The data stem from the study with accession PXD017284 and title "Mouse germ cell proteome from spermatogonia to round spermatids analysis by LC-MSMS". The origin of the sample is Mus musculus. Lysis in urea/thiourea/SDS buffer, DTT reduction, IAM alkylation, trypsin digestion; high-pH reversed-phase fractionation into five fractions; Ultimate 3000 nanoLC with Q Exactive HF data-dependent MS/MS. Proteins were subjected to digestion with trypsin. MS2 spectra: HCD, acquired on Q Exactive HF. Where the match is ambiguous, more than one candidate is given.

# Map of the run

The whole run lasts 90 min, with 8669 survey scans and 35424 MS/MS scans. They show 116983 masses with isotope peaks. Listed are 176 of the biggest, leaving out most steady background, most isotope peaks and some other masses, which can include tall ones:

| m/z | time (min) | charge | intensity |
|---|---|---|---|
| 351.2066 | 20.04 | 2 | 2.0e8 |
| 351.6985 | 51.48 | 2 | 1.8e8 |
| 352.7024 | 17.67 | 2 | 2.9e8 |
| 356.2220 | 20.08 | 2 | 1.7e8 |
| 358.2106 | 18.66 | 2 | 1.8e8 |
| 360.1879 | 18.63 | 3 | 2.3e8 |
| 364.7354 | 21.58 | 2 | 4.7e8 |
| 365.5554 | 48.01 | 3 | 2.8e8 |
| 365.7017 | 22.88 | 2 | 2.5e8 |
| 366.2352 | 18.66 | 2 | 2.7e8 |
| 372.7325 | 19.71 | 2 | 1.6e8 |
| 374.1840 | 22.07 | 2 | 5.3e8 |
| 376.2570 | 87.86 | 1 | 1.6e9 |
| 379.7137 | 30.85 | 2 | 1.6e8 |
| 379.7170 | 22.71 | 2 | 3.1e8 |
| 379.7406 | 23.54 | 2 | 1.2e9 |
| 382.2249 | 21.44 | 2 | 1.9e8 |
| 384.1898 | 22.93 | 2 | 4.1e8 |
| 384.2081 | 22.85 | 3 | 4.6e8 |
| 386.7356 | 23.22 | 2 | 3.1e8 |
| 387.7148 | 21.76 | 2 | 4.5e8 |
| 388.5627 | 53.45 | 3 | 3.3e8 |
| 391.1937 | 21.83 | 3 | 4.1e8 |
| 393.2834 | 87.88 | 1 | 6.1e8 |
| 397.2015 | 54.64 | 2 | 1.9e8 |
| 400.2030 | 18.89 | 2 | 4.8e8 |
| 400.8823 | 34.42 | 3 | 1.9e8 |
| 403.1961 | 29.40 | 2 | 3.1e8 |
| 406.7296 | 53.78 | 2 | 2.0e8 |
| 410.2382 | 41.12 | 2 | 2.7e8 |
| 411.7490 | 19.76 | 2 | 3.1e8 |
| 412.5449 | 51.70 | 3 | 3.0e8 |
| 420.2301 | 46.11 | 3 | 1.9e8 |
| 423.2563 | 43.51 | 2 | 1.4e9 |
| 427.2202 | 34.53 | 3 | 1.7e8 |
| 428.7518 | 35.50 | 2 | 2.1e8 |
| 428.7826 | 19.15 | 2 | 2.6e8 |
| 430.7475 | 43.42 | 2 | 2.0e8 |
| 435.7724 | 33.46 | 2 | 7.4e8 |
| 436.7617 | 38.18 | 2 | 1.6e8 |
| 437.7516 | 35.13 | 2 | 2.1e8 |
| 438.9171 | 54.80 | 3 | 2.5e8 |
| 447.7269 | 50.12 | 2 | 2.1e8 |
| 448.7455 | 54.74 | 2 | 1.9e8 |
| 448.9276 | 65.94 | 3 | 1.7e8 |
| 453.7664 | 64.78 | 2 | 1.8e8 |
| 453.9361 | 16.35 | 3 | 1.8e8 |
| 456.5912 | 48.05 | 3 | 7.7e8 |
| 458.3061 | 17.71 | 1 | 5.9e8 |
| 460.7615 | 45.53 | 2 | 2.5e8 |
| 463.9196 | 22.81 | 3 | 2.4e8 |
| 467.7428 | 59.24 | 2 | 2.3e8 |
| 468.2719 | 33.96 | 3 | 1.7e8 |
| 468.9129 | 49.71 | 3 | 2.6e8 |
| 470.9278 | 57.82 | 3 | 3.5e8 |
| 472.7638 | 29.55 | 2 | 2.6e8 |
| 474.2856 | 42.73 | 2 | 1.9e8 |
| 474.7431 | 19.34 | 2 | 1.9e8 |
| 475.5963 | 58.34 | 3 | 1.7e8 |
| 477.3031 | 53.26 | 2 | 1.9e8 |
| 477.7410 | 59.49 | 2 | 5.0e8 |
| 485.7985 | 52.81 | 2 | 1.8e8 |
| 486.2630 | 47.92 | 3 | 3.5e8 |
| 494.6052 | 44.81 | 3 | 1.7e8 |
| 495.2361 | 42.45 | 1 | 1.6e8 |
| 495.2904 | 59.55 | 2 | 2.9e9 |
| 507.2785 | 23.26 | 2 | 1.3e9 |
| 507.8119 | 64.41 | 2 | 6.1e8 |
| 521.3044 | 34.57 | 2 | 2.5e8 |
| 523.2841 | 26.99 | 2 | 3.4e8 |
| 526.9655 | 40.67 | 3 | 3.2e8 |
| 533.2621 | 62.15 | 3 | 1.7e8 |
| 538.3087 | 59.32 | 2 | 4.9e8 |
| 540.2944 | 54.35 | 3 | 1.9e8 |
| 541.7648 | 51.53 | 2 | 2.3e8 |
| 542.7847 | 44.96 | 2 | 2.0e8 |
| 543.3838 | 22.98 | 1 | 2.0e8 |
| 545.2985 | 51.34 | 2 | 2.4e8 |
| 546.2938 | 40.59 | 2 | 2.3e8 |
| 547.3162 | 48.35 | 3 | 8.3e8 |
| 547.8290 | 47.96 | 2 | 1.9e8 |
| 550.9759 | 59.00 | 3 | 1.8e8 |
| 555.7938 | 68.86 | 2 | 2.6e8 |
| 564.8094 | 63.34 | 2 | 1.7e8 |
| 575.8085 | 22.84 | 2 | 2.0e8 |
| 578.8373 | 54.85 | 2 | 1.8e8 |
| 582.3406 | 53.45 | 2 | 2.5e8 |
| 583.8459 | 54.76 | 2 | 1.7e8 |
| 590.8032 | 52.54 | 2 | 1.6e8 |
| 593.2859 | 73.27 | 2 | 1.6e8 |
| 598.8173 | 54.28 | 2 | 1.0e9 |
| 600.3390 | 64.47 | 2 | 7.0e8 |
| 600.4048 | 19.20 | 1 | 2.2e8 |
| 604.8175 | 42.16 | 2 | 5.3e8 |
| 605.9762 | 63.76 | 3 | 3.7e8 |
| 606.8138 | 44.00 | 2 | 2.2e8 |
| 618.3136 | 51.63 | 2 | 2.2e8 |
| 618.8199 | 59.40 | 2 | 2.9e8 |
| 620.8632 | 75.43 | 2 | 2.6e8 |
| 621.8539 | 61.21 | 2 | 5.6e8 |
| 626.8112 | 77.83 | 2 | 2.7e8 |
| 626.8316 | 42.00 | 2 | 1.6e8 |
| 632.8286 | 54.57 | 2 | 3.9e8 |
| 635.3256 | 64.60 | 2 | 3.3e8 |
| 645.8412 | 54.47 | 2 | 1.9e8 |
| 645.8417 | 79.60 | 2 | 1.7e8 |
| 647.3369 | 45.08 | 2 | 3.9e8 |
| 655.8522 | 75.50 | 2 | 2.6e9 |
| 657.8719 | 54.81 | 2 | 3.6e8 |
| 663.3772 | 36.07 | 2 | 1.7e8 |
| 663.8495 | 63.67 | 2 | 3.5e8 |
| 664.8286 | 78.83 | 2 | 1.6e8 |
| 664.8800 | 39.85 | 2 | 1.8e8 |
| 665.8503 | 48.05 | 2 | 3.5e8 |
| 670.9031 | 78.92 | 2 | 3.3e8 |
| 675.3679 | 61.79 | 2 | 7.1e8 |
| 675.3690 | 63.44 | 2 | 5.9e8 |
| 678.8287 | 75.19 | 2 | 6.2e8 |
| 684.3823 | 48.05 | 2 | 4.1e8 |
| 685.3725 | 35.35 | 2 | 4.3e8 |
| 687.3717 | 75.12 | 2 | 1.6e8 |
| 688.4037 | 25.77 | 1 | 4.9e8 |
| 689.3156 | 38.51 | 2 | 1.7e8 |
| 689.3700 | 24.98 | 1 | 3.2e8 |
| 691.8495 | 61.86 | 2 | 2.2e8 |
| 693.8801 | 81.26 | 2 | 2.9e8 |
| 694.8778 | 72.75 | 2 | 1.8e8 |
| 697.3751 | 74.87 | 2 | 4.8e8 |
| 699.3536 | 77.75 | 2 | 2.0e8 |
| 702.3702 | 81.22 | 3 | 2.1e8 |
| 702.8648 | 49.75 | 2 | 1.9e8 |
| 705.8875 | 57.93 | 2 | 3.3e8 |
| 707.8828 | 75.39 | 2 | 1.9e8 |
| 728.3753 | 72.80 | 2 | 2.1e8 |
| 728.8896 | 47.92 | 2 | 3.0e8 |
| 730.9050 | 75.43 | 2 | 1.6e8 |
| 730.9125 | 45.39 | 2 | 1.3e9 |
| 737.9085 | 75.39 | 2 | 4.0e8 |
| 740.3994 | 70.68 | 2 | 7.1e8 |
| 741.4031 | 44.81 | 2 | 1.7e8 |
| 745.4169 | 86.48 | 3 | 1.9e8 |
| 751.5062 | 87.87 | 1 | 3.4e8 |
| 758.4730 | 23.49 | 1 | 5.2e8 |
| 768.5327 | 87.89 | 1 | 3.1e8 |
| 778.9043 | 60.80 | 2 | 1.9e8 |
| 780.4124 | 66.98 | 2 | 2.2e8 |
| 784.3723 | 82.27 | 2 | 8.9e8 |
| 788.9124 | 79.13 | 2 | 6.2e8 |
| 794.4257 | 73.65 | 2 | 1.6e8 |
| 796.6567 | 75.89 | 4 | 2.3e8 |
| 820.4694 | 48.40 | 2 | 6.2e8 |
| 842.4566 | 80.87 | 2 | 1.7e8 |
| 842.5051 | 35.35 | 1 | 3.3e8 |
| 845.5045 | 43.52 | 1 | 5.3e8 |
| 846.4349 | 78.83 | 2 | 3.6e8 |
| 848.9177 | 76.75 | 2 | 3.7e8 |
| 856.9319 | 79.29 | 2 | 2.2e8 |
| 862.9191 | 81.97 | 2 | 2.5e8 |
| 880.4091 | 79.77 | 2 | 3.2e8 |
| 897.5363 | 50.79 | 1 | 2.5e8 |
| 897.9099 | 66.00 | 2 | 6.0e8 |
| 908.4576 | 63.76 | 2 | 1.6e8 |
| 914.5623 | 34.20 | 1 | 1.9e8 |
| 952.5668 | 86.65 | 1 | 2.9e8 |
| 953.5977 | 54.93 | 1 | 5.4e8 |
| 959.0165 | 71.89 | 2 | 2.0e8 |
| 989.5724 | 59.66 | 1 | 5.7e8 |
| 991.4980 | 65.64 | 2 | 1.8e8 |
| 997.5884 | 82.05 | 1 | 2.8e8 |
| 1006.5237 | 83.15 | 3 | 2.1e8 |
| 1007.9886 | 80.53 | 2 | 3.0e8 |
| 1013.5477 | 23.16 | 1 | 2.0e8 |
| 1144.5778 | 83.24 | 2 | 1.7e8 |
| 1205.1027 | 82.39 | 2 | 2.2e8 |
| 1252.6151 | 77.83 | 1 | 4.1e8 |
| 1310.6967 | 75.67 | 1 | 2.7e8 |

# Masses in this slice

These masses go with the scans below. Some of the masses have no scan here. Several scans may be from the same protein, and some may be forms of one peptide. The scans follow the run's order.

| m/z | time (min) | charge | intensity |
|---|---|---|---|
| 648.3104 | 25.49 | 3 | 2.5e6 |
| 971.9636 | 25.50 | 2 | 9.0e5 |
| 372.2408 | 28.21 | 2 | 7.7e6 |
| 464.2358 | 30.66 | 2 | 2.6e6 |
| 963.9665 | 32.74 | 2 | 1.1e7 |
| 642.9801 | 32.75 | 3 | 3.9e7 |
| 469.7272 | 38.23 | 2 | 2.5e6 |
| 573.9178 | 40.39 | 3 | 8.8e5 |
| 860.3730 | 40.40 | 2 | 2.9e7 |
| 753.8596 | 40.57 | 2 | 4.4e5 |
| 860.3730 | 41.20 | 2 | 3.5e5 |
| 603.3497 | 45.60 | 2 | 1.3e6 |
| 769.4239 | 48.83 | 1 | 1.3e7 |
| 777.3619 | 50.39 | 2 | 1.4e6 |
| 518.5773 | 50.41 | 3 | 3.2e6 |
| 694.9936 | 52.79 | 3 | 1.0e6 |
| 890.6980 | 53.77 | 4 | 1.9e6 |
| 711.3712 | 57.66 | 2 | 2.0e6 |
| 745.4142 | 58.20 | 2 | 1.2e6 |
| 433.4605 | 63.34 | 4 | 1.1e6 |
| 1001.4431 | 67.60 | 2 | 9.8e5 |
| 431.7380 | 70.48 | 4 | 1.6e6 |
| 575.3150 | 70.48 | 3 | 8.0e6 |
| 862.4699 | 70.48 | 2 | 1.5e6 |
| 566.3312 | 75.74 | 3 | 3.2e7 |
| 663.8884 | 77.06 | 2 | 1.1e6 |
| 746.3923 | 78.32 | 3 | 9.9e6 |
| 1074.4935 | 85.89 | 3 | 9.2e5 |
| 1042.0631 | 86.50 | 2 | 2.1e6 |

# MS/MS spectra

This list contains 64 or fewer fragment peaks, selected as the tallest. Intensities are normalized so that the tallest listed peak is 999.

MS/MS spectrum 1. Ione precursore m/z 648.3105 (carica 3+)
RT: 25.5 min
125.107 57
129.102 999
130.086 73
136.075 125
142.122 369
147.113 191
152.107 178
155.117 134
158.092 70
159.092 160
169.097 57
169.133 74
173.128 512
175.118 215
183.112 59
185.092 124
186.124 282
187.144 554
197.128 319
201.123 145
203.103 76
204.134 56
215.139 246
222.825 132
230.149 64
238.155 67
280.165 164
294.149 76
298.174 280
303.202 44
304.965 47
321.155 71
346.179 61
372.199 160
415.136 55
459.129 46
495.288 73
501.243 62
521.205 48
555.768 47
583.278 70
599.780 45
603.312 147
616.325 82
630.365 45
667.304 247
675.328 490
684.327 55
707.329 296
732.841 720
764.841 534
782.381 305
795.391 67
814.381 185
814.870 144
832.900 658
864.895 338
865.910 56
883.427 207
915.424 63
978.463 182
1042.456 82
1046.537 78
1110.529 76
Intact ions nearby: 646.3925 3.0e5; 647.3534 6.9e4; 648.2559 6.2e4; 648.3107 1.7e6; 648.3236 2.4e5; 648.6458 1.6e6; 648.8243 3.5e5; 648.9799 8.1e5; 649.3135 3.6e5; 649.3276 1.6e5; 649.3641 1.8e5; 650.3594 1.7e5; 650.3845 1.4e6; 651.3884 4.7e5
What each peak is: 136.075 is imm. Y | 158.092 is y1-NH3 | 175.118 is y1 | 187.144 is a2 | 197.128 is b2-H2O | 215.139 is b2 | 298.174 is b3-H2O | 372.199 is internal-SQR | 583.278 is y5 | 599.780 is y11^2+ | 667.304 is y6-NH3 | 675.328 is y13-CH4SO^2+ | 684.327 is y6 | 707.329 is y13^2+ | 732.841 is y14-CH4SO^2+ | 764.841 is y14^2+ | 782.381 is y15-CH4SO^2+ | 814.381 is y15^2+ | 832.900 is y16-CH4SO^2+ | 864.895 is y16^2+ | 883.427 is y17-CH4SO^2+ | 915.424 is y17^2+ | 978.463 is y10-CH4SO | 1042.456 is y10
Call: LTTVDSQRPGGM(ox)TSTYGR (99%)
Protein: Transcription elongation factor SPT5 (Supt5h, O55201)

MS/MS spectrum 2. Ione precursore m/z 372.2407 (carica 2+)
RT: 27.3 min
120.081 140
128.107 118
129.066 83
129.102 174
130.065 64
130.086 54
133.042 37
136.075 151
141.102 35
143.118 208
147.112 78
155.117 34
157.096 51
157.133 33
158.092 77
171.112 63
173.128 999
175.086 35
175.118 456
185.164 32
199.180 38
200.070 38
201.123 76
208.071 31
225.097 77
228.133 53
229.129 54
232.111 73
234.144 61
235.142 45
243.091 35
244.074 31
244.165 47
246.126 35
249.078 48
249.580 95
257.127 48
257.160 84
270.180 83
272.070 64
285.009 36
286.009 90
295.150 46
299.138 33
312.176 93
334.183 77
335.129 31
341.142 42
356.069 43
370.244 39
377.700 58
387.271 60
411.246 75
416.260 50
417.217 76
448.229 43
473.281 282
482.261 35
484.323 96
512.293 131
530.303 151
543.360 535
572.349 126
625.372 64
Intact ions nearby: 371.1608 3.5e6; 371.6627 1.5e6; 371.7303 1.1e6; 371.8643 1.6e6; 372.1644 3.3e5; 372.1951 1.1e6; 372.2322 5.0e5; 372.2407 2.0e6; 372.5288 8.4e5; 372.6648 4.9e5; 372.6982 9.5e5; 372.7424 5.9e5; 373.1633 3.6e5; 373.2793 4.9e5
What each peak is: 158.092 is y1-NH3 | 173.128 is a2 | 175.118 is y1 | 201.123 is b2 | 257.160 is y2-NH3 | 270.180 is internal-GVI | 370.244 is y3-NH3 | 387.271 is y3 | 543.360 is y5
Call: TVGVIVR (70%); something else (30%)
Protein: Transcription elongation factor SPT5 (Supt5h, O55201), if the peptide is right

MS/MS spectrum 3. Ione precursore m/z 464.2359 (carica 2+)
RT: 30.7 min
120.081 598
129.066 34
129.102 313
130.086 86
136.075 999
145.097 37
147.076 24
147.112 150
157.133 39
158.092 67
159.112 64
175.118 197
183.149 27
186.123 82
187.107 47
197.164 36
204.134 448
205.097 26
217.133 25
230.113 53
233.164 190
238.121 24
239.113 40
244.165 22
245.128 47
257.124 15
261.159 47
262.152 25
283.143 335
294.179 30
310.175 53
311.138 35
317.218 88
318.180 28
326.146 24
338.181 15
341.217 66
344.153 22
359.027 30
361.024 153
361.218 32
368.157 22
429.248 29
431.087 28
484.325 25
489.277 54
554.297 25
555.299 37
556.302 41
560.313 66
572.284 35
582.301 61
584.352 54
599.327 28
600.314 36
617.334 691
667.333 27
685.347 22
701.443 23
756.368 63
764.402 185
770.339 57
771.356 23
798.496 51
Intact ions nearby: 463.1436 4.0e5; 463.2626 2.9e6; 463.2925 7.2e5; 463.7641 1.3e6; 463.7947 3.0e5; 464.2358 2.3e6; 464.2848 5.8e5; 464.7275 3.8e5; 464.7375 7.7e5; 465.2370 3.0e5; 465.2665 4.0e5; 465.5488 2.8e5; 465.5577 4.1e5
What each peak is: 120.081 is imm. F | 129.066 is internal-GA | 136.075 is imm. Y | 158.092 is y1-NH3 | 159.112 is internal-SV-CO | 175.118 is y1 | 187.107 is internal-SV | 205.097 is internal-FG | 257.124 is internal-GAQ | 283.143 is a2 | 311.138 is b2 | 344.153 is internal-GAQS | 361.218 is y3 | 368.157 is b3 | 489.277 is y4 | 560.313 is y5 | 599.327 is y6-H2O | 600.314 is y6-NH3 | 617.334 is y6 | 764.402 is y7
Call: YFGAQSVR (99%)
Protein: RNA-binding region-containing protein 3 (Rnpc3, Q3UZ01)

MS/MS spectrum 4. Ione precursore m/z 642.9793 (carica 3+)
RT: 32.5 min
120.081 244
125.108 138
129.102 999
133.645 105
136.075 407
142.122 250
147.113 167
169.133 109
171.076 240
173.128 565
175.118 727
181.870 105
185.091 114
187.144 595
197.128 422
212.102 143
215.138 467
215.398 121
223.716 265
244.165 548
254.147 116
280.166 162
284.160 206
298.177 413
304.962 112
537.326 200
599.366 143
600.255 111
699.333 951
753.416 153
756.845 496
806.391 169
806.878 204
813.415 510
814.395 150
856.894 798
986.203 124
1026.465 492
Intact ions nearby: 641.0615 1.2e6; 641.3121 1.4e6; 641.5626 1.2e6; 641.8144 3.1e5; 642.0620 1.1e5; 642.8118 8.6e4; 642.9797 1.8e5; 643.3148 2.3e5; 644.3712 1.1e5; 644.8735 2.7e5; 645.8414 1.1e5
Relative to scan 1, this peptide measures about 15.99 Da lighter. Recurring here: scan 1's b2 and y1. Moved by the same mass, divided by the ion's charge: that scan's y10 to 1026.465, y13^2+ to 699.333, y14^2+ to 756.845.
What each peak is: 136.075 is imm. Y | 175.118 is y1 | 187.144 is a2 | 197.128 is b2-H2O | 212.102 is internal-PGG | 215.138 is b2 | 298.177 is b3-H2O | 699.333 is y13^2+ | 756.845 is y14^2+ | 1026.465 is y10
Call: LTTVDSQRPGGMTSTYGR (90%)
Protein: Transcription elongation factor SPT5 (Supt5h, O55201)

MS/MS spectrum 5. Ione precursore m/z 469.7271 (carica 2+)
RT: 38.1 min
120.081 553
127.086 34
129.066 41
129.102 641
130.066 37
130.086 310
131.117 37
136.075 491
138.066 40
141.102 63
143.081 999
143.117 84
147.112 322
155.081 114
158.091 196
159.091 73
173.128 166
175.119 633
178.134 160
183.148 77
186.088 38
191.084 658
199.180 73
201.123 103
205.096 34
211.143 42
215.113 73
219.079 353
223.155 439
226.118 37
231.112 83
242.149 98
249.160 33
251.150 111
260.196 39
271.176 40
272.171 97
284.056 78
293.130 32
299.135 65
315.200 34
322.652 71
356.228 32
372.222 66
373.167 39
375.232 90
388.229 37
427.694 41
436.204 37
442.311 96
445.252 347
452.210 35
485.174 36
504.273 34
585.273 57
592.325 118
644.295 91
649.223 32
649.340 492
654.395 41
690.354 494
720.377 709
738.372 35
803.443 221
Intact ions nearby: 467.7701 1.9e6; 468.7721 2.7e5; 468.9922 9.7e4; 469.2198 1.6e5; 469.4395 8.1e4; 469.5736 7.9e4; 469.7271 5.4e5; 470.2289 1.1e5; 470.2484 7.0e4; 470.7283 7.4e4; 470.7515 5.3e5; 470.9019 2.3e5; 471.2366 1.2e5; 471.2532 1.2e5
What each peak is: 120.081 is imm. F | 158.091 is y1-NH3 | 175.119 is y1 | 191.084 is a2 | 215.113 is y2-NH3 | 219.079 is b2 | 388.229 is y4 | 445.252 is y5 | 649.340 is y7 | 720.377 is y8
Call: SMAGFGGVGR (99%)
Protein: Myelin expression factor 2 (Myef2, Q8C854)

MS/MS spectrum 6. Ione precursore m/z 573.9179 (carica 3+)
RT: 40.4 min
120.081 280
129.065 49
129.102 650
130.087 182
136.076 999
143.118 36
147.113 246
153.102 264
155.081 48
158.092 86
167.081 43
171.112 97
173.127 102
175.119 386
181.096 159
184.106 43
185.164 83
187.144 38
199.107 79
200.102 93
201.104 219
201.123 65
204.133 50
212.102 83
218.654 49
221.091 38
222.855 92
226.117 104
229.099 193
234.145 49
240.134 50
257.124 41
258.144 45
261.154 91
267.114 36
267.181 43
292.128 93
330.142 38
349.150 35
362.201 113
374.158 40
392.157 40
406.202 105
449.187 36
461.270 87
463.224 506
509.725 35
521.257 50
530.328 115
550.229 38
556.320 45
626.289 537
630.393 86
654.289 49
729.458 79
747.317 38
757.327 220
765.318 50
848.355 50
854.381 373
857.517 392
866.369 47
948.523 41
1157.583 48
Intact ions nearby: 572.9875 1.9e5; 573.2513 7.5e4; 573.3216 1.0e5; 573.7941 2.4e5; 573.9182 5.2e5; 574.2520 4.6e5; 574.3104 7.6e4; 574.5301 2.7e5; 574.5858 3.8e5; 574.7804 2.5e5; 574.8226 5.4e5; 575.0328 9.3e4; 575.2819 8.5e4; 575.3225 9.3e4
What each peak is: 136.076 is imm. Y | 158.092 is y1-NH3 | 171.112 is a2 | 175.119 is y1 | 181.096 is b2-H2O | 199.107 is b2 | 201.104 is internal-PM-CO | 221.091 is internal-YG | 229.099 is internal-PM | 330.142 is b3 | 406.202 is y4 | 463.224 is y5 | 550.229 is b5 | 626.289 is y6 | 747.317 is b7-H2O | 757.327 is y7 | 765.318 is b7 | 848.355 is b8-H2O | 854.381 is y8 | 866.369 is b8
Call: TPMYGSQTPMYGSGSR (99%)
Protein: Transcription elongation factor SPT5 (Supt5h, O55201)

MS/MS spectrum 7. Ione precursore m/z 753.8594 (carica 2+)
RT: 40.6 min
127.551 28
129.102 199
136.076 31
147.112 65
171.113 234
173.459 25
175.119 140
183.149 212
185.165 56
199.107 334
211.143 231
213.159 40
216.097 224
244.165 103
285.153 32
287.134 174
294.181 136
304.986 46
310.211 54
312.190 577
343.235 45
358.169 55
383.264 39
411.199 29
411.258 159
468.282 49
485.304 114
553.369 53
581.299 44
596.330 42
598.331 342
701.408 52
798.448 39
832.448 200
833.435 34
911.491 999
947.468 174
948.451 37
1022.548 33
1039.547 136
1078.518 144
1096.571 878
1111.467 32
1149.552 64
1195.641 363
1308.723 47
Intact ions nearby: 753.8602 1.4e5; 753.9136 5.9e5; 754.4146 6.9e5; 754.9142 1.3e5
What each peak is: 129.102 is y1-H2O | 147.112 is y1 | 216.097 is b2 | 244.165 is y2 | 287.134 is b3 | 358.169 is b4 | 411.199 is b5-H2O | 701.408 is y6 | 832.448 is y7 | 947.468 is y8 | 1078.518 is y9 | 1149.552 is y10
Call: TNAAAMN(deam)MGRPFPK (98%)
Protein: La-related protein 4 (Larp4, Q8BWW4)

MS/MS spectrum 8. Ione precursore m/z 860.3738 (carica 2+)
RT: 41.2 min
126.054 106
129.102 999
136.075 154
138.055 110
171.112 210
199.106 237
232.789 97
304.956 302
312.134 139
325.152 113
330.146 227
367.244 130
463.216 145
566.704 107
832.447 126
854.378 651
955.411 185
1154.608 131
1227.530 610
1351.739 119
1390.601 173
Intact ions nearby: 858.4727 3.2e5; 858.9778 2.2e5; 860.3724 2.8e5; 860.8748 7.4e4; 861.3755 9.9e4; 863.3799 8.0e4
The same neutral mass as scan 6, in a different charge state. Shared peaks include that scan's b2, b3, y5 and y8.
What each peak is: 136.075 is imm. Y | 171.112 is a2 | 199.106 is b2 | 312.134 is b3-H2O | 330.146 is b3 | 463.216 is y5 | 854.378 is y8 | 955.411 is y9 | 1227.530 is y12 | 1390.601 is y13
Call: TPMYGSQTPMYGSGSR (90%)
Protein: Transcription elongation factor SPT5 (Supt5h, O55201)

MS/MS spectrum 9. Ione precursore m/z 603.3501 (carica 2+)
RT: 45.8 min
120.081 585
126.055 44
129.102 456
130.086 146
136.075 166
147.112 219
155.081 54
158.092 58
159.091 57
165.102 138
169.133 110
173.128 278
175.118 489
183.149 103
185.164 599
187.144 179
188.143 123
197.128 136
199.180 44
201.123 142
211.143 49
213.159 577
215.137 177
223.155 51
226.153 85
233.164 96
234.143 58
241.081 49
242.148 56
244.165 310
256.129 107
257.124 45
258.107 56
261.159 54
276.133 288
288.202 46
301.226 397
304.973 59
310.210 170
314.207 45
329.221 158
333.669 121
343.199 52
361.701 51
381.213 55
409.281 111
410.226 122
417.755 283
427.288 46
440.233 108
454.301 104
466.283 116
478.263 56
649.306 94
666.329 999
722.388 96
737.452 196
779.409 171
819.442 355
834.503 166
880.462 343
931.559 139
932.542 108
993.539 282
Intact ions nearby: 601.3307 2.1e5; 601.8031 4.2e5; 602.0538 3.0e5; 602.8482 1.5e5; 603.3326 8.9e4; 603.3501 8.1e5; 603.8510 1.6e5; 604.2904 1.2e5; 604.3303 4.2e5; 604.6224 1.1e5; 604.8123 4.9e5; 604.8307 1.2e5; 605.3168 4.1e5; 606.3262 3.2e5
What each peak is: 158.092 is y1-NH3 | 175.118 is y1 | 185.164 is a2 | 213.159 is b2 | 333.669 is y5^2+ | 409.281 is b4-H2O | 427.288 is b4 | 440.233 is y3 | 649.306 is y5-NH3 | 666.329 is y5 | 779.409 is y6 | 880.462 is y7 | 993.539 is y8
Call: VLLTLPEQHR (99%)
Protein: Zinc finger FYVE domain-containing protein 26 (Zfyve26, Q5DU37)

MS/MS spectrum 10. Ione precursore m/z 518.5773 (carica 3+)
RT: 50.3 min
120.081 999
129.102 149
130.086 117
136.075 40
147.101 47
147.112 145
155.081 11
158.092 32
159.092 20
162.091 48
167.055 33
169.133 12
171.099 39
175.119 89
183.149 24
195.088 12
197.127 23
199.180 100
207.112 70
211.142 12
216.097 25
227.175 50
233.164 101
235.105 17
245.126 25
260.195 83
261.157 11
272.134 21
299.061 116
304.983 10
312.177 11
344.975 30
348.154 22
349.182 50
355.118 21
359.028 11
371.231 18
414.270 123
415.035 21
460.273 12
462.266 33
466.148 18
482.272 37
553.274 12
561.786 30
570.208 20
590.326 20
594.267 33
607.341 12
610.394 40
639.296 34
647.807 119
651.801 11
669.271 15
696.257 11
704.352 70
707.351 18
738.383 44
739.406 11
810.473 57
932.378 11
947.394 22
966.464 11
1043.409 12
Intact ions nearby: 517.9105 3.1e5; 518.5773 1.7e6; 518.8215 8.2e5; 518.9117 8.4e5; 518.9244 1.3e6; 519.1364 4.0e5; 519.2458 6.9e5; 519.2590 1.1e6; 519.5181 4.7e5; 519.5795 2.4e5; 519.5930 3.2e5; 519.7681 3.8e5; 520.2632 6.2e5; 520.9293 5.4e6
What each peak is: 120.081 is imm. F | 129.102 is y1-H2O | 130.086 is y1-NH3 | 147.112 is y1 | 195.088 is internal-GH | 207.112 is a2 | 216.097 is internal-SQ | 235.105 is b2 | 260.195 is y2 | 348.154 is internal-FAE | 355.118 is internal-C(cam)GH | 371.231 is y3-H2O | 460.273 is y4 | 607.341 is y5 | 651.801 is y11-NH3^2+ | 738.383 is y6 | 947.394 is b8
Call: FSQC(cam)GHVMFAEIK (99%)
Protein: Myelin expression factor 2 (Myef2, Q8C854)

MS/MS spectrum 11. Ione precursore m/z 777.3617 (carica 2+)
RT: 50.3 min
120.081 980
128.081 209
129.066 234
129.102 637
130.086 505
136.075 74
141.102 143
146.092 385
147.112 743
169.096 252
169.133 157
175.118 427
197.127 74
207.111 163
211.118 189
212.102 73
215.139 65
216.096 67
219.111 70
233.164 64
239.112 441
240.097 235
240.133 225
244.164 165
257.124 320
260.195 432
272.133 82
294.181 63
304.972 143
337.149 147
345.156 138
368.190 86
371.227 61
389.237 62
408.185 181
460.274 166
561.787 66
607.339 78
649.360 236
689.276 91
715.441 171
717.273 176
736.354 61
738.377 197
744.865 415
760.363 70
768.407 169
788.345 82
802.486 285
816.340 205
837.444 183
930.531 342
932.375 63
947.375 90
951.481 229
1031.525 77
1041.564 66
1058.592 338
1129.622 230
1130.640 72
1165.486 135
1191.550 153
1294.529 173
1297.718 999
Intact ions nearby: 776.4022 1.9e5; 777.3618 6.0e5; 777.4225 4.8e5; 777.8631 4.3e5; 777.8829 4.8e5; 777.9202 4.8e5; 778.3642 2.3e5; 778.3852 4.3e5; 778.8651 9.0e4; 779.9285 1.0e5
Same neutral mass as scan 10, in a different charge state and at about the same time. Shared peaks include scan 10's b8, y1, y2, y4, y5 and y6.
What each peak is: 120.081 is imm. F | 129.102 is y1-H2O | 130.086 is y1-NH3 | 147.112 is y1 | 207.111 is a2 | 260.195 is y2 | 345.156 is b3-H2O | 371.227 is y3-H2O | 389.237 is y3 | 460.274 is y4 | 607.339 is y5 | 689.276 is a6 | 717.273 is b6 | 738.377 is y6 | 788.345 is a7 | 816.340 is b7 | 837.444 is y7 | 947.375 is b8 | 1031.525 is y9 | 1165.486 is b10 | 1191.550 is y10 | 1294.529 is b11
Call: FSQC(cam)GHVMFAEIK (99%)
Protein: Myelin expression factor 2 (Myef2, Q8C854)

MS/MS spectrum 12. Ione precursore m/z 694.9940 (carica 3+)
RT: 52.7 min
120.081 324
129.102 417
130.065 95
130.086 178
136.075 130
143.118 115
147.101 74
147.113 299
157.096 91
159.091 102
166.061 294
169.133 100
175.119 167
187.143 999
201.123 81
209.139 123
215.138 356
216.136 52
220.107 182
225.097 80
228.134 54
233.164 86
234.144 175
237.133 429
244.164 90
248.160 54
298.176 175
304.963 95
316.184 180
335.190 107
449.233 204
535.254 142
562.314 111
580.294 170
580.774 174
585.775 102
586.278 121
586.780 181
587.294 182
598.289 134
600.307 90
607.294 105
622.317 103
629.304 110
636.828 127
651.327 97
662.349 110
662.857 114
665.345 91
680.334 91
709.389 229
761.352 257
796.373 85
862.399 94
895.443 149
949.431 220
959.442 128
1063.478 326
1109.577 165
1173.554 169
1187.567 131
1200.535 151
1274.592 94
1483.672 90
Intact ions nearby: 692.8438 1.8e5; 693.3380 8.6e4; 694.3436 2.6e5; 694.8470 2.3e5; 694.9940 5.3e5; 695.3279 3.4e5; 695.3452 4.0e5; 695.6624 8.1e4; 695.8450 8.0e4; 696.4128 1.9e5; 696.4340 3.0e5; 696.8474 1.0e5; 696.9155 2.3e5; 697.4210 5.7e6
What each peak is: 136.075 is imm. Y | 159.091 is imm. W | 175.119 is y1 | 209.139 is a2 | 237.133 is b2 | 535.254 is y4 | 600.307 is b5 | 761.352 is y6 | 862.399 is y7 | 949.431 is y8 | 1063.478 is y9 | 1200.535 is y10 | 1483.672 is y12
Call: VHSYLPWHNSTPESWSR (99%)
Protein: Testis-expressed protein 19.2 (Tex19.2, Q9D5S1)

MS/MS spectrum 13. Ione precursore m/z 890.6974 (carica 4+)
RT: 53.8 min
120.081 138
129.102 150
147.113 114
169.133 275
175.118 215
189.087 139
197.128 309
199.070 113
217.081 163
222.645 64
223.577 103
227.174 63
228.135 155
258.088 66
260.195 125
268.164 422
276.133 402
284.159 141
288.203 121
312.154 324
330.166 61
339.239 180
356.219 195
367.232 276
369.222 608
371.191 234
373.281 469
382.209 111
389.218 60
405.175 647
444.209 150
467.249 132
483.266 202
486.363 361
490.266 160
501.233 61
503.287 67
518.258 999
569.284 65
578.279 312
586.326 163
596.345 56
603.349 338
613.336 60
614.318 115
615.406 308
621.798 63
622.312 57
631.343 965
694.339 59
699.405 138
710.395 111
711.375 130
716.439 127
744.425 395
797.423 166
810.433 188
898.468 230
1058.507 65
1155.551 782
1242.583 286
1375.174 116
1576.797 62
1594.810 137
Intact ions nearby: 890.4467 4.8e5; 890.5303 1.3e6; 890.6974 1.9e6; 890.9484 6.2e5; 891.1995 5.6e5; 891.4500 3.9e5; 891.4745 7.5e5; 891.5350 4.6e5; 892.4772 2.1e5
What each peak is: 175.118 is y1 | 189.087 is a2 | 199.070 is b2-H2O | 217.081 is b2 | 268.164 is internal-PVA | 284.159 is internal-PVS | 312.154 is b3-H2O | 330.166 is b3 | 367.232 is internal-PVAV | 369.222 is y3 | 371.191 is internal-PVSS | 382.209 is internal-NPVA | 444.209 is b4 | 483.266 is y4 | 569.284 is y10-H2O^2+ | 578.279 is y10^2+ | 596.345 is y5 | 621.798 is y11^2+ | 622.312 is b6-H2O | 694.339 is b7-NH3 | 710.395 is y6 | 711.375 is b7 | 797.423 is y7 | 810.433 is b8 | 898.468 is y8 | 1058.507 is y9 | 1155.551 is y10 | 1242.583 is y11 | 1375.174 is y27^2+
Call: DTLNPVAVPVSSPTATKPSPANTASPC(cam)TSNINPPR as its M+1 isotope (90%)
Protein: La-related protein 4 (Larp4, Q8BWW4)

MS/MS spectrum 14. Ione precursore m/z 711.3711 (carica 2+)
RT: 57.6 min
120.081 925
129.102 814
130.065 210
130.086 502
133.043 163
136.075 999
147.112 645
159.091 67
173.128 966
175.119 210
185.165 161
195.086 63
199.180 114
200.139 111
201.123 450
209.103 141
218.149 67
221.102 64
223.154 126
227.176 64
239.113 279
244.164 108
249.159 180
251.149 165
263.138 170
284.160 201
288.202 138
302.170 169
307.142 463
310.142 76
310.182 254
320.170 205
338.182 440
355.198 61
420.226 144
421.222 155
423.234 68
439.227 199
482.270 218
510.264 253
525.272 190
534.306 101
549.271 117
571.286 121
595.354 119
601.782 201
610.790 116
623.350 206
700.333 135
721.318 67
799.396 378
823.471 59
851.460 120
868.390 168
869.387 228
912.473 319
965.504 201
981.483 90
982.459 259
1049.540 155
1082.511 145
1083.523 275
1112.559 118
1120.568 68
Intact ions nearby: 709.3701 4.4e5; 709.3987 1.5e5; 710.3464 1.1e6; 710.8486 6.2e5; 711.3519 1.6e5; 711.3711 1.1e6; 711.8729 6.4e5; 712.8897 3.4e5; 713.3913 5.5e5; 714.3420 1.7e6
What each peak is: 120.081 is imm. F | 129.102 is y1-H2O | 130.086 is y1-NH3 | 136.075 is imm. Y | 147.112 is y1 | 173.128 is a2 | 201.123 is b2 | 209.103 is internal-AH | 223.154 is internal-HI-CO | 251.149 is internal-HI | 284.160 is b3-H2O | 302.170 is b3 | 355.198 is b4-H2O | 423.234 is internal-LTAH | 482.270 is a5 | 510.264 is b5 | 525.272 is y8^2+ | 571.286 is y4 | 595.354 is a6 | 623.350 is b6 | 700.333 is y5 | 799.396 is y6 | 851.460 is b8 | 912.473 is y7 | 965.504 is b9 | 1049.540 is y8 | 1112.559 is b10 | 1120.568 is y9
Call: SLTAHIVENFYK (99%)
Protein: Serine/threonine-protein phosphatase 4 regulatory subunit 3B (Ppp4r3b, Q922R5)

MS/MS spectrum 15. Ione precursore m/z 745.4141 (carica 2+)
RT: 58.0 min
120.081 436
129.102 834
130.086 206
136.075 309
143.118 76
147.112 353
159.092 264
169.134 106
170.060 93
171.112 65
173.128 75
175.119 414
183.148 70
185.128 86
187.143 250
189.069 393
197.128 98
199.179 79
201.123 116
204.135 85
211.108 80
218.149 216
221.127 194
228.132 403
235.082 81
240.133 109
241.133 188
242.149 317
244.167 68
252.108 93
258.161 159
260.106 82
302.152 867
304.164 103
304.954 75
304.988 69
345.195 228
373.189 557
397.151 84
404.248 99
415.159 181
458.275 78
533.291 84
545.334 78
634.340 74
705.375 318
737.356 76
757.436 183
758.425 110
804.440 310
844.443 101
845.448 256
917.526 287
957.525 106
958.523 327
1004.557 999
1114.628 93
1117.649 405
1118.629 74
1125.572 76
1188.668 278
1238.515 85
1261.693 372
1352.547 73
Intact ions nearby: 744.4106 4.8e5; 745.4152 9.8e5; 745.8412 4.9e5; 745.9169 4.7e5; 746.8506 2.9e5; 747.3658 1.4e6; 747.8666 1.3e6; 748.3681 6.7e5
What each peak is: 129.102 is y1-H2O | 130.086 is y1-NH3 | 147.112 is y1 | 189.069 is b2 | 242.149 is internal-GLA | 302.152 is b3 | 345.195 is a4 | 373.189 is b4 | 404.248 is y3 | 533.291 is y4 | 634.340 is y5 | 705.375 is y6 | 804.440 is y7 | 917.526 is y8 | 1004.557 is y9 | 1117.649 is y10 | 1188.668 is y11
Call: MGLAISLVATEKEK (99%)
Protein: ATP-dependent RNA helicase DDX1 (Ddx1, Q91VR5)

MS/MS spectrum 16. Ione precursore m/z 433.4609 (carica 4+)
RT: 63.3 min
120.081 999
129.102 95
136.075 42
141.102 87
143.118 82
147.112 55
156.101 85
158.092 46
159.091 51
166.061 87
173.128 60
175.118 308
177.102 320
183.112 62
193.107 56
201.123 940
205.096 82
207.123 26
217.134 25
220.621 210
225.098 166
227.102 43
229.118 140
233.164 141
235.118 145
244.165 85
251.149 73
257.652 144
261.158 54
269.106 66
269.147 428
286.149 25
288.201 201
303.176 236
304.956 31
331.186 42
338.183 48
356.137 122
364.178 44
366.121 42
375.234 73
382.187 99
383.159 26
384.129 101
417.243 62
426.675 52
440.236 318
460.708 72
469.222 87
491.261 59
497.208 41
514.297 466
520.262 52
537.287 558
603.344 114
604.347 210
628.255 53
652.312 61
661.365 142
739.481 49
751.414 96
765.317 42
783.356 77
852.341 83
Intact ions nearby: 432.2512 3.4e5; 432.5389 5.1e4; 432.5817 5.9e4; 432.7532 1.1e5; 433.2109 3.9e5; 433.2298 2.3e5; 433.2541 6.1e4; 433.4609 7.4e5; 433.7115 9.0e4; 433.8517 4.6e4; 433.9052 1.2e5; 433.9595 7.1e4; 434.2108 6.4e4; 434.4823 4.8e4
What each peak is: 158.092 is y1-NH3 | 175.118 is y1 | 201.123 is a2 | 220.621 is y3^2+ | 229.118 is b2 | 269.147 is y4^2+ | 286.149 is y2-NH3 | 303.176 is y2 | 338.183 is internal-LSH | 356.137 is internal-SHM | 382.187 is internal-HML | 440.236 is y3 | 460.708 is y7^2+ | 469.222 is internal-LSHM | 520.262 is y4-NH3 | 537.287 is y4 | 652.312 is y5 | 783.356 is y6
Call: DLLSHMLHMDPHQR as its M+1 isotope (99%)
Protein: Ribosomal protein S6 kinase alpha-6 (Rps6ka6, Q7TPS0)

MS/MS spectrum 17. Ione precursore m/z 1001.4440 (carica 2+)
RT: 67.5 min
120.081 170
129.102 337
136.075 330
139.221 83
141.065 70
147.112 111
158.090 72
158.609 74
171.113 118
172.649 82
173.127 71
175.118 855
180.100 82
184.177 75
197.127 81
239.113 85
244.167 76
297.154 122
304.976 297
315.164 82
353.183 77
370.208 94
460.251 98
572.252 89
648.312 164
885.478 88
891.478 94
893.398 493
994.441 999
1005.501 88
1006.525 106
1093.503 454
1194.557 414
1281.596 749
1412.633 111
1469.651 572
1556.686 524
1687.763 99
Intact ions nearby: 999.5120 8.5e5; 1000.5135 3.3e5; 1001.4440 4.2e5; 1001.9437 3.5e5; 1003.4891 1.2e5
What each peak is: 158.090 is y1-NH3 | 171.113 is b2 | 175.118 is y1 | 297.154 is b4-H2O | 315.164 is b4 | 460.251 is y4 | 572.252 is b7-H2O | 648.312 is y6 | 893.398 is y9 | 994.441 is y10 | 1093.503 is y11 | 1194.557 is y12 | 1281.596 is y13 | 1412.633 is y14 | 1469.651 is y15 | 1556.686 is y16
Call: LGGSMSGMSTVTGGMGMGLDR (99%)
Protein: a variant or close relative of Myelin expression factor 2 (Myef2, Q8C854)

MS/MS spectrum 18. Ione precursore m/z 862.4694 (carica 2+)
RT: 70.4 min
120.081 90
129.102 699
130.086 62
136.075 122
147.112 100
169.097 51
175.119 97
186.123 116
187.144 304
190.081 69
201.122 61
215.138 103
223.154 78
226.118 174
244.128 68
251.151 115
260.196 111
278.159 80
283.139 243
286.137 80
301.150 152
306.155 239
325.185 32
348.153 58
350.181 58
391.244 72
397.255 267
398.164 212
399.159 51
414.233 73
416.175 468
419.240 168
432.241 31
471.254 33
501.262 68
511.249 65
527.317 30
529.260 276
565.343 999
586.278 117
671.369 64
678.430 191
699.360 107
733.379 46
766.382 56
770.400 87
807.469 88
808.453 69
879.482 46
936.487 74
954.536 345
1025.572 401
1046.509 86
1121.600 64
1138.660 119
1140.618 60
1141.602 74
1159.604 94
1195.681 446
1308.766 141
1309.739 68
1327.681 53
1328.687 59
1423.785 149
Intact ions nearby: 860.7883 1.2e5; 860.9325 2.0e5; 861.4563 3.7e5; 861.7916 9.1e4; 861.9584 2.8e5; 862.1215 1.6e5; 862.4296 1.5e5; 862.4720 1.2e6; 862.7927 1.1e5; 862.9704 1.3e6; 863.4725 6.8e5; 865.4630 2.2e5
What each peak is: 120.081 is imm. F | 129.102 is y1-H2O | 130.086 is y1-NH3 | 147.112 is y1 | 169.097 is internal-PA | 186.123 is internal-GK | 223.154 is internal-HI-CO | 244.128 is internal-KD | 251.151 is internal-HI | 260.196 is y2 | 283.139 is b3-H2O | 286.137 is internal-DLG | 301.150 is b3 | 306.155 is internal-PAH | 348.153 is internal-AFE | 397.255 is y3 | 398.164 is b4-H2O | 414.233 is internal-GKDL | 416.175 is b4 | 419.240 is internal-IPAH | 501.262 is a5 | 511.249 is b5-H2O | 529.260 is b5 | 565.343 is y5 | 586.278 is b6 | 671.369 is a7 | 678.430 is y6 | 699.360 is b7 | 770.400 is b8 | 807.469 is y7 | 954.536 is y8 | 1025.572 is y9 | 1046.509 is b10 | 1138.660 is y10 | 1159.604 is b11 | 1195.681 is y11 | 1308.766 is y12 | 1327.681 is b13 | 1328.687 is b13 M+1 | 1423.785 is y13
Call: N(deam)GKDLGLAFEIPAHIK (99%)
Protein: ATP-dependent RNA helicase DDX1 (Ddx1, Q91VR5)

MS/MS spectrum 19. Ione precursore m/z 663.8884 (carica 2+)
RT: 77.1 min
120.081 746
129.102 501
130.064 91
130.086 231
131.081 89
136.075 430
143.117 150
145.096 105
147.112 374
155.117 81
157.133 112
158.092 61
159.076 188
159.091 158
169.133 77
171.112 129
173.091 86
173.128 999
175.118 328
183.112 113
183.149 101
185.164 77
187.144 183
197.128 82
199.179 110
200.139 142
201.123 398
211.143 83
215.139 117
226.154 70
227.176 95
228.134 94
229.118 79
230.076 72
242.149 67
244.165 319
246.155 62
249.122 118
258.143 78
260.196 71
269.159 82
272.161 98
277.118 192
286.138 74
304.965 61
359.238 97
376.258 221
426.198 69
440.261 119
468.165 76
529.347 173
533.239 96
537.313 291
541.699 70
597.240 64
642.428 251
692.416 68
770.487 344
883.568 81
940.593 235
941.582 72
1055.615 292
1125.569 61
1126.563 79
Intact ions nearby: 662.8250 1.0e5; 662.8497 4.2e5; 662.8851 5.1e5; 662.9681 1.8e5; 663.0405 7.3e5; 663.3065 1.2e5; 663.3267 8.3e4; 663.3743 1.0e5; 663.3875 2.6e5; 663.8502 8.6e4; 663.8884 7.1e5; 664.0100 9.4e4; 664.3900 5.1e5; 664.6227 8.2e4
What each peak is: 131.081 is a2 | 158.092 is y1-NH3 | 159.076 is b2 | 175.118 is y1 | 244.165 is a3 | 246.155 is y2 | 272.161 is b3 | 286.138 is internal-GLN(deam) | 359.238 is y3 | 426.198 is b5-H2O | 529.347 is y5 | 642.428 is y6 | 770.487 is y7 | 883.568 is y8 | 940.593 is y9 | 1055.615 is y10
Call: TGLN(deam)GLQLAVLAR (99%)
Protein: ATPase WRNIP1 (Wrnip1, Q91XU0)

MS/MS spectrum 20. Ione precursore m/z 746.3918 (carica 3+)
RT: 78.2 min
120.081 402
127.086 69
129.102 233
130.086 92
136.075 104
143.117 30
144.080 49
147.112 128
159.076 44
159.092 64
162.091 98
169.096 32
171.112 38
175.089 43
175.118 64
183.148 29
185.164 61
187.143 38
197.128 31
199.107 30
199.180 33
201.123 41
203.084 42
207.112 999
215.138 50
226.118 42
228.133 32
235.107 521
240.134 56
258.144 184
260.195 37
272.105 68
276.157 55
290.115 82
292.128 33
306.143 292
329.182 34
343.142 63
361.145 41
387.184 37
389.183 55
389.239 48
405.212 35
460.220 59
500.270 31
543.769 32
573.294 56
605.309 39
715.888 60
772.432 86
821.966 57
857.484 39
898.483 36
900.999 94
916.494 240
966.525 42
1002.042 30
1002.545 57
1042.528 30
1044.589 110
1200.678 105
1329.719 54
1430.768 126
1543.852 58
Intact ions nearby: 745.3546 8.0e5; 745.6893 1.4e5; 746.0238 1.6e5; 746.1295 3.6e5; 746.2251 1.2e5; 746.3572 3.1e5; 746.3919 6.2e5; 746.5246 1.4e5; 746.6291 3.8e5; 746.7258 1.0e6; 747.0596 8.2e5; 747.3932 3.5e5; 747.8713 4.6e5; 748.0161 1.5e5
What each peak is: 120.081 is imm. F | 129.102 is y1-H2O | 130.086 is y1-NH3 | 143.117 is internal-AV-CO | 147.112 is y1 | 159.076 is internal-SA | 171.112 is internal-AV | 175.089 is internal-AM-CO | 187.143 is internal-IT-CO | 197.128 is internal-IT-H2O | 199.107 is internal-PT | 201.123 is internal-LS | 203.084 is internal-AM | 207.112 is a2 | 215.138 is internal-IT | 235.107 is b2 | 258.144 is y2-H2O | 272.105 is internal-AMS-H2O | 276.157 is y2 | 290.115 is internal-AMS | 306.143 is b3 | 387.184 is internal-TEGV | 389.183 is internal-MSAV | 389.239 is y3 | 500.270 is y4-H2O | 605.309 is y5 | 715.888 is y13^2+ | 772.432 is y14^2+ | 821.966 is y15^2+ | 857.484 is y16^2+ | 898.483 is y8-H2O | 900.999 is y17^2+ | 916.494 is y8 | 966.525 is y18^2+ | 1002.042 is y19^2+ | 1002.545 is y19^2+ M+1 | 1044.589 is y9 | 1200.678 is y11 | 1329.719 is y12 | 1430.768 is y13 | 1543.852 is y14
Call: SFAMSAVITEGVKPTLSELEK (99%)
Protein: Transcription elongation factor SPT5 (Supt5h, O55201)

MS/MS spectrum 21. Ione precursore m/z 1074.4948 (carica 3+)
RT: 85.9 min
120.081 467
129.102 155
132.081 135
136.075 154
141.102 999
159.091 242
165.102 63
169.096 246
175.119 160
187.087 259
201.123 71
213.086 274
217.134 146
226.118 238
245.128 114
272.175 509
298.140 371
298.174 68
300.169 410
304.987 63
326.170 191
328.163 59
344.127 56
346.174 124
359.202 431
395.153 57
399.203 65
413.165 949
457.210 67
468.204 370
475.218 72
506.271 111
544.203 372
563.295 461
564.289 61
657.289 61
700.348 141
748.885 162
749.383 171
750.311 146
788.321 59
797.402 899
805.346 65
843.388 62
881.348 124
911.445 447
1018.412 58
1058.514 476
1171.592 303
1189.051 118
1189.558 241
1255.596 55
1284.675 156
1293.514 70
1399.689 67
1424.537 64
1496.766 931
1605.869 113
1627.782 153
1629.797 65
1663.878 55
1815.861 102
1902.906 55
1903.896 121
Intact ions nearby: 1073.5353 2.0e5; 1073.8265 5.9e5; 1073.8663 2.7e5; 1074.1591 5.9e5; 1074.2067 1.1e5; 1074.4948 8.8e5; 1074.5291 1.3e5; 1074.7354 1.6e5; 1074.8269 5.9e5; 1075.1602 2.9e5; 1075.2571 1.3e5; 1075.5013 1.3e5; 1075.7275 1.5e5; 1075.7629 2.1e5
What each peak is: 120.081 is imm. F | 141.102 is internal-PA-CO | 159.091 is imm. W | 169.096 is internal-PA | 175.119 is y1 | 213.086 is internal-PD | 245.128 is y2-NH3 | 272.175 is a2 | 298.140 is internal-PAE | 300.169 is b2 | 326.170 is internal-PDI | 328.163 is internal-PFT-H2O | 344.127 is internal-DMP | 346.174 is internal-PFT | 359.202 is y3 | 399.203 is y7^2+ | 413.165 is internal-PAED | 457.210 is internal-MPDI | 475.218 is internal-PFTE | 506.271 is y4 | 544.203 is internal-PAEDM | 563.295 is y5 | 700.348 is y6 | 748.885 is y13^2+ | 749.383 is y13^2+ M+1 | 797.402 is y7 | 911.445 is y8 | 1058.514 is y9 | 1171.592 is y10 | 1189.051 is y21^2+ | 1189.558 is y21^2+ M+1 | 1284.675 is y11 | 1399.689 is y12 | 1496.766 is y13 | 1627.782 is y14 | 1815.861 is y16 | 1902.906 is y17 | 1903.896 is y17 M+1
Call: LWPAEDMPFTESGMMPDILFNPHGFPSR as its M+2 isotope (99%)
Protein: DNA-directed RNA polymerase I subunit RPA2 (Polr1b, P70700)

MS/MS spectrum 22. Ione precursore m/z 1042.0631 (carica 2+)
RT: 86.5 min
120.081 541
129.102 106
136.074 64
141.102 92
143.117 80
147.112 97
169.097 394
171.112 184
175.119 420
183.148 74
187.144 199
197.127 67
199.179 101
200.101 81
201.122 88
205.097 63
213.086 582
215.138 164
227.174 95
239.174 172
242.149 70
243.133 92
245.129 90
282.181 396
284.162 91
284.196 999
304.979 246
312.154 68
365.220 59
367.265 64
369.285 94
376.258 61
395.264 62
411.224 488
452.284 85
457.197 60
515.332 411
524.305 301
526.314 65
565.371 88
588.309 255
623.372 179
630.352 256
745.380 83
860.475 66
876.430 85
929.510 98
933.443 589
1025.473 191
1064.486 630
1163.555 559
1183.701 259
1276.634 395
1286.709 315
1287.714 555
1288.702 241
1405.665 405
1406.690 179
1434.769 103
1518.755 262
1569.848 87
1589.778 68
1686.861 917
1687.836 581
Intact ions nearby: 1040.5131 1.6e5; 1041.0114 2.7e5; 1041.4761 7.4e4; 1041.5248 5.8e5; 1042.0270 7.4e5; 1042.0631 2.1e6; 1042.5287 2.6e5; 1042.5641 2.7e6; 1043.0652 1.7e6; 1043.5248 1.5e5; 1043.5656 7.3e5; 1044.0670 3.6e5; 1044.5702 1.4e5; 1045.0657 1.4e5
What each peak is: 141.102 is internal-PA-CO | 143.117 is a2 | 169.097 is internal-PA | 171.112 is b2 | 175.119 is y1 | 199.179 is internal-IL-CO | 215.138 is internal-LE-CO | 227.174 is internal-IL | 242.149 is internal-LQ | 243.133 is internal-LE | 282.181 is internal-LPA | 284.196 is b3 | 395.264 is internal-ILPA | 411.224 is internal-PALE | 515.332 is y4 | 524.305 is internal-PALEI | 565.371 is b6 | 623.372 is internal-PALEIV | 630.352 is y5 | 745.380 is y6 | 876.430 is y7 | 933.443 is y8 | 1064.486 is y9 | 1163.555 is y10 | 1276.634 is y11 | 1405.665 is y12 | 1518.755 is y13 | 1589.778 is y14 | 1686.861 is y15
Call: LGILPALEIVMGMDDLQVR (99%)
Protein: Serine/threonine-protein phosphatase 4 regulatory subunit 3B (Ppp4r3b, Q922R5)

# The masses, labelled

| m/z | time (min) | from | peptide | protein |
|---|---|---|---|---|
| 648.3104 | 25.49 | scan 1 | LTTVDSQRPGGM(ox)TSTYGR | Supt5h |
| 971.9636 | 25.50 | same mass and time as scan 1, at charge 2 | LTTVDSQRPGGM(ox)TSTYGR | Supt5h |
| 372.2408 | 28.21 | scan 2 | TVGVIVR (uncertain) | Supt5h, if the peptide is right |
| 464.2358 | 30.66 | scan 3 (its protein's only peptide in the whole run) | YFGAQSVR | Rnpc3 (rests on one peptide) |
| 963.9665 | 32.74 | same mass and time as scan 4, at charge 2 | LTTVDSQRPGGMTSTYGR | Supt5h |
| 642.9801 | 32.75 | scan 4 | LTTVDSQRPGGMTSTYGR | Supt5h |
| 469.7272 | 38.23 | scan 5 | SMAGFGGVGR | Myef2 |
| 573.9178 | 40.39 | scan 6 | TPMYGSQTPMYGSGSR | Supt5h |
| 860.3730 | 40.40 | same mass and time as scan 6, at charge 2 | TPMYGSQTPMYGSGSR | Supt5h |
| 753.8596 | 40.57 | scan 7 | TNAAAMN(deam)MGRPFPK | Larp4 |
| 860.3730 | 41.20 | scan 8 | TPMYGSQTPMYGSGSR | Supt5h |
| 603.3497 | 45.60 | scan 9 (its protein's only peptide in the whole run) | VLLTLPEQHR | Zfyve26 (rests on one peptide) |
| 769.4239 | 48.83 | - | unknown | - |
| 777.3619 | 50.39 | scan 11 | FSQC(cam)GHVMFAEIK | Myef2 |
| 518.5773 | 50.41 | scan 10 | FSQC(cam)GHVMFAEIK | Myef2 |
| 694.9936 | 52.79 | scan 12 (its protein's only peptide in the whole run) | VHSYLPWHNSTPESWSR | Tex19.2 (rests on one peptide) |
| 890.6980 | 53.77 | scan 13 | DTLNPVAVPVSSPTATKPSPANTASPC(cam)TSNINPPR as its M+1 isotope | Larp4 |
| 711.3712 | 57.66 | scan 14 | SLTAHIVENFYK | Ppp4r3b |
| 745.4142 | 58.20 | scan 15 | MGLAISLVATEKEK | Ddx1 |
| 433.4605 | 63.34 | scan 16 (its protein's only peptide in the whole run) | DLLSHMLHMDPHQR as its M+1 isotope | Rps6ka6 (rests on one peptide) |
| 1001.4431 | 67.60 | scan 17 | LGGSMSGMSTVTGGMGMGLDR | a variant or close relative of Myef2 |
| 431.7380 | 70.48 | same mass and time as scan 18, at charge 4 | N(deam)GKDLGLAFEIPAHIK | Ddx1 |
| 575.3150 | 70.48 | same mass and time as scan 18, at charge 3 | N(deam)GKDLGLAFEIPAHIK | Ddx1 |
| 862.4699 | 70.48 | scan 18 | N(deam)GKDLGLAFEIPAHIK | Ddx1 |
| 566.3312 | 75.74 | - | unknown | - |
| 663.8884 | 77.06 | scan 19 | TGLN(deam)GLQLAVLAR | Wrnip1 |
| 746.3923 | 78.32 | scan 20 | SFAMSAVITEGVKPTLSELEK | Supt5h |
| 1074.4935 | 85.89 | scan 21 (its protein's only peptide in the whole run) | LWPAEDMPFTESGMMPDILFNPHGFPSR as its M+2 isotope | Polr1b (rests on one peptide) |
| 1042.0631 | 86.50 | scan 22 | LGILPALEIVMGMDDLQVR | Ppp4r3b |

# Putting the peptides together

- Scans 1, 4, 6, 8 and 20: 3 peptides of Transcription elongation factor SPT5 (Supt5h, O55201). These scans cover residues 373-393 and 744-777 of its 1082 residues. Scan 2 may belong here too.
- Scans 5, 10, 11 and 17: 3 peptides of Myelin expression factor 2 (Myef2, Q8C854) or of its close relatives.
- Scans 7 and 13: 2 peptides of La-related protein 4 (Larp4, Q8BWW4). These scans cover residues 354-367 and 568-602 of its 719 residues.
- Scans 14 and 22: 2 peptides of Serine/threonine-protein phosphatase 4 regulatory subunit 3B (Ppp4r3b, Q922R5). These scans cover residues 362-380 and 618-629 of its 820 residues.
- Scans 15 and 18: 2 peptides of ATP-dependent RNA helicase DDX1 (Ddx1, Q91VR5). These scans cover residues 208-223 and 612-625 of its 740 residues.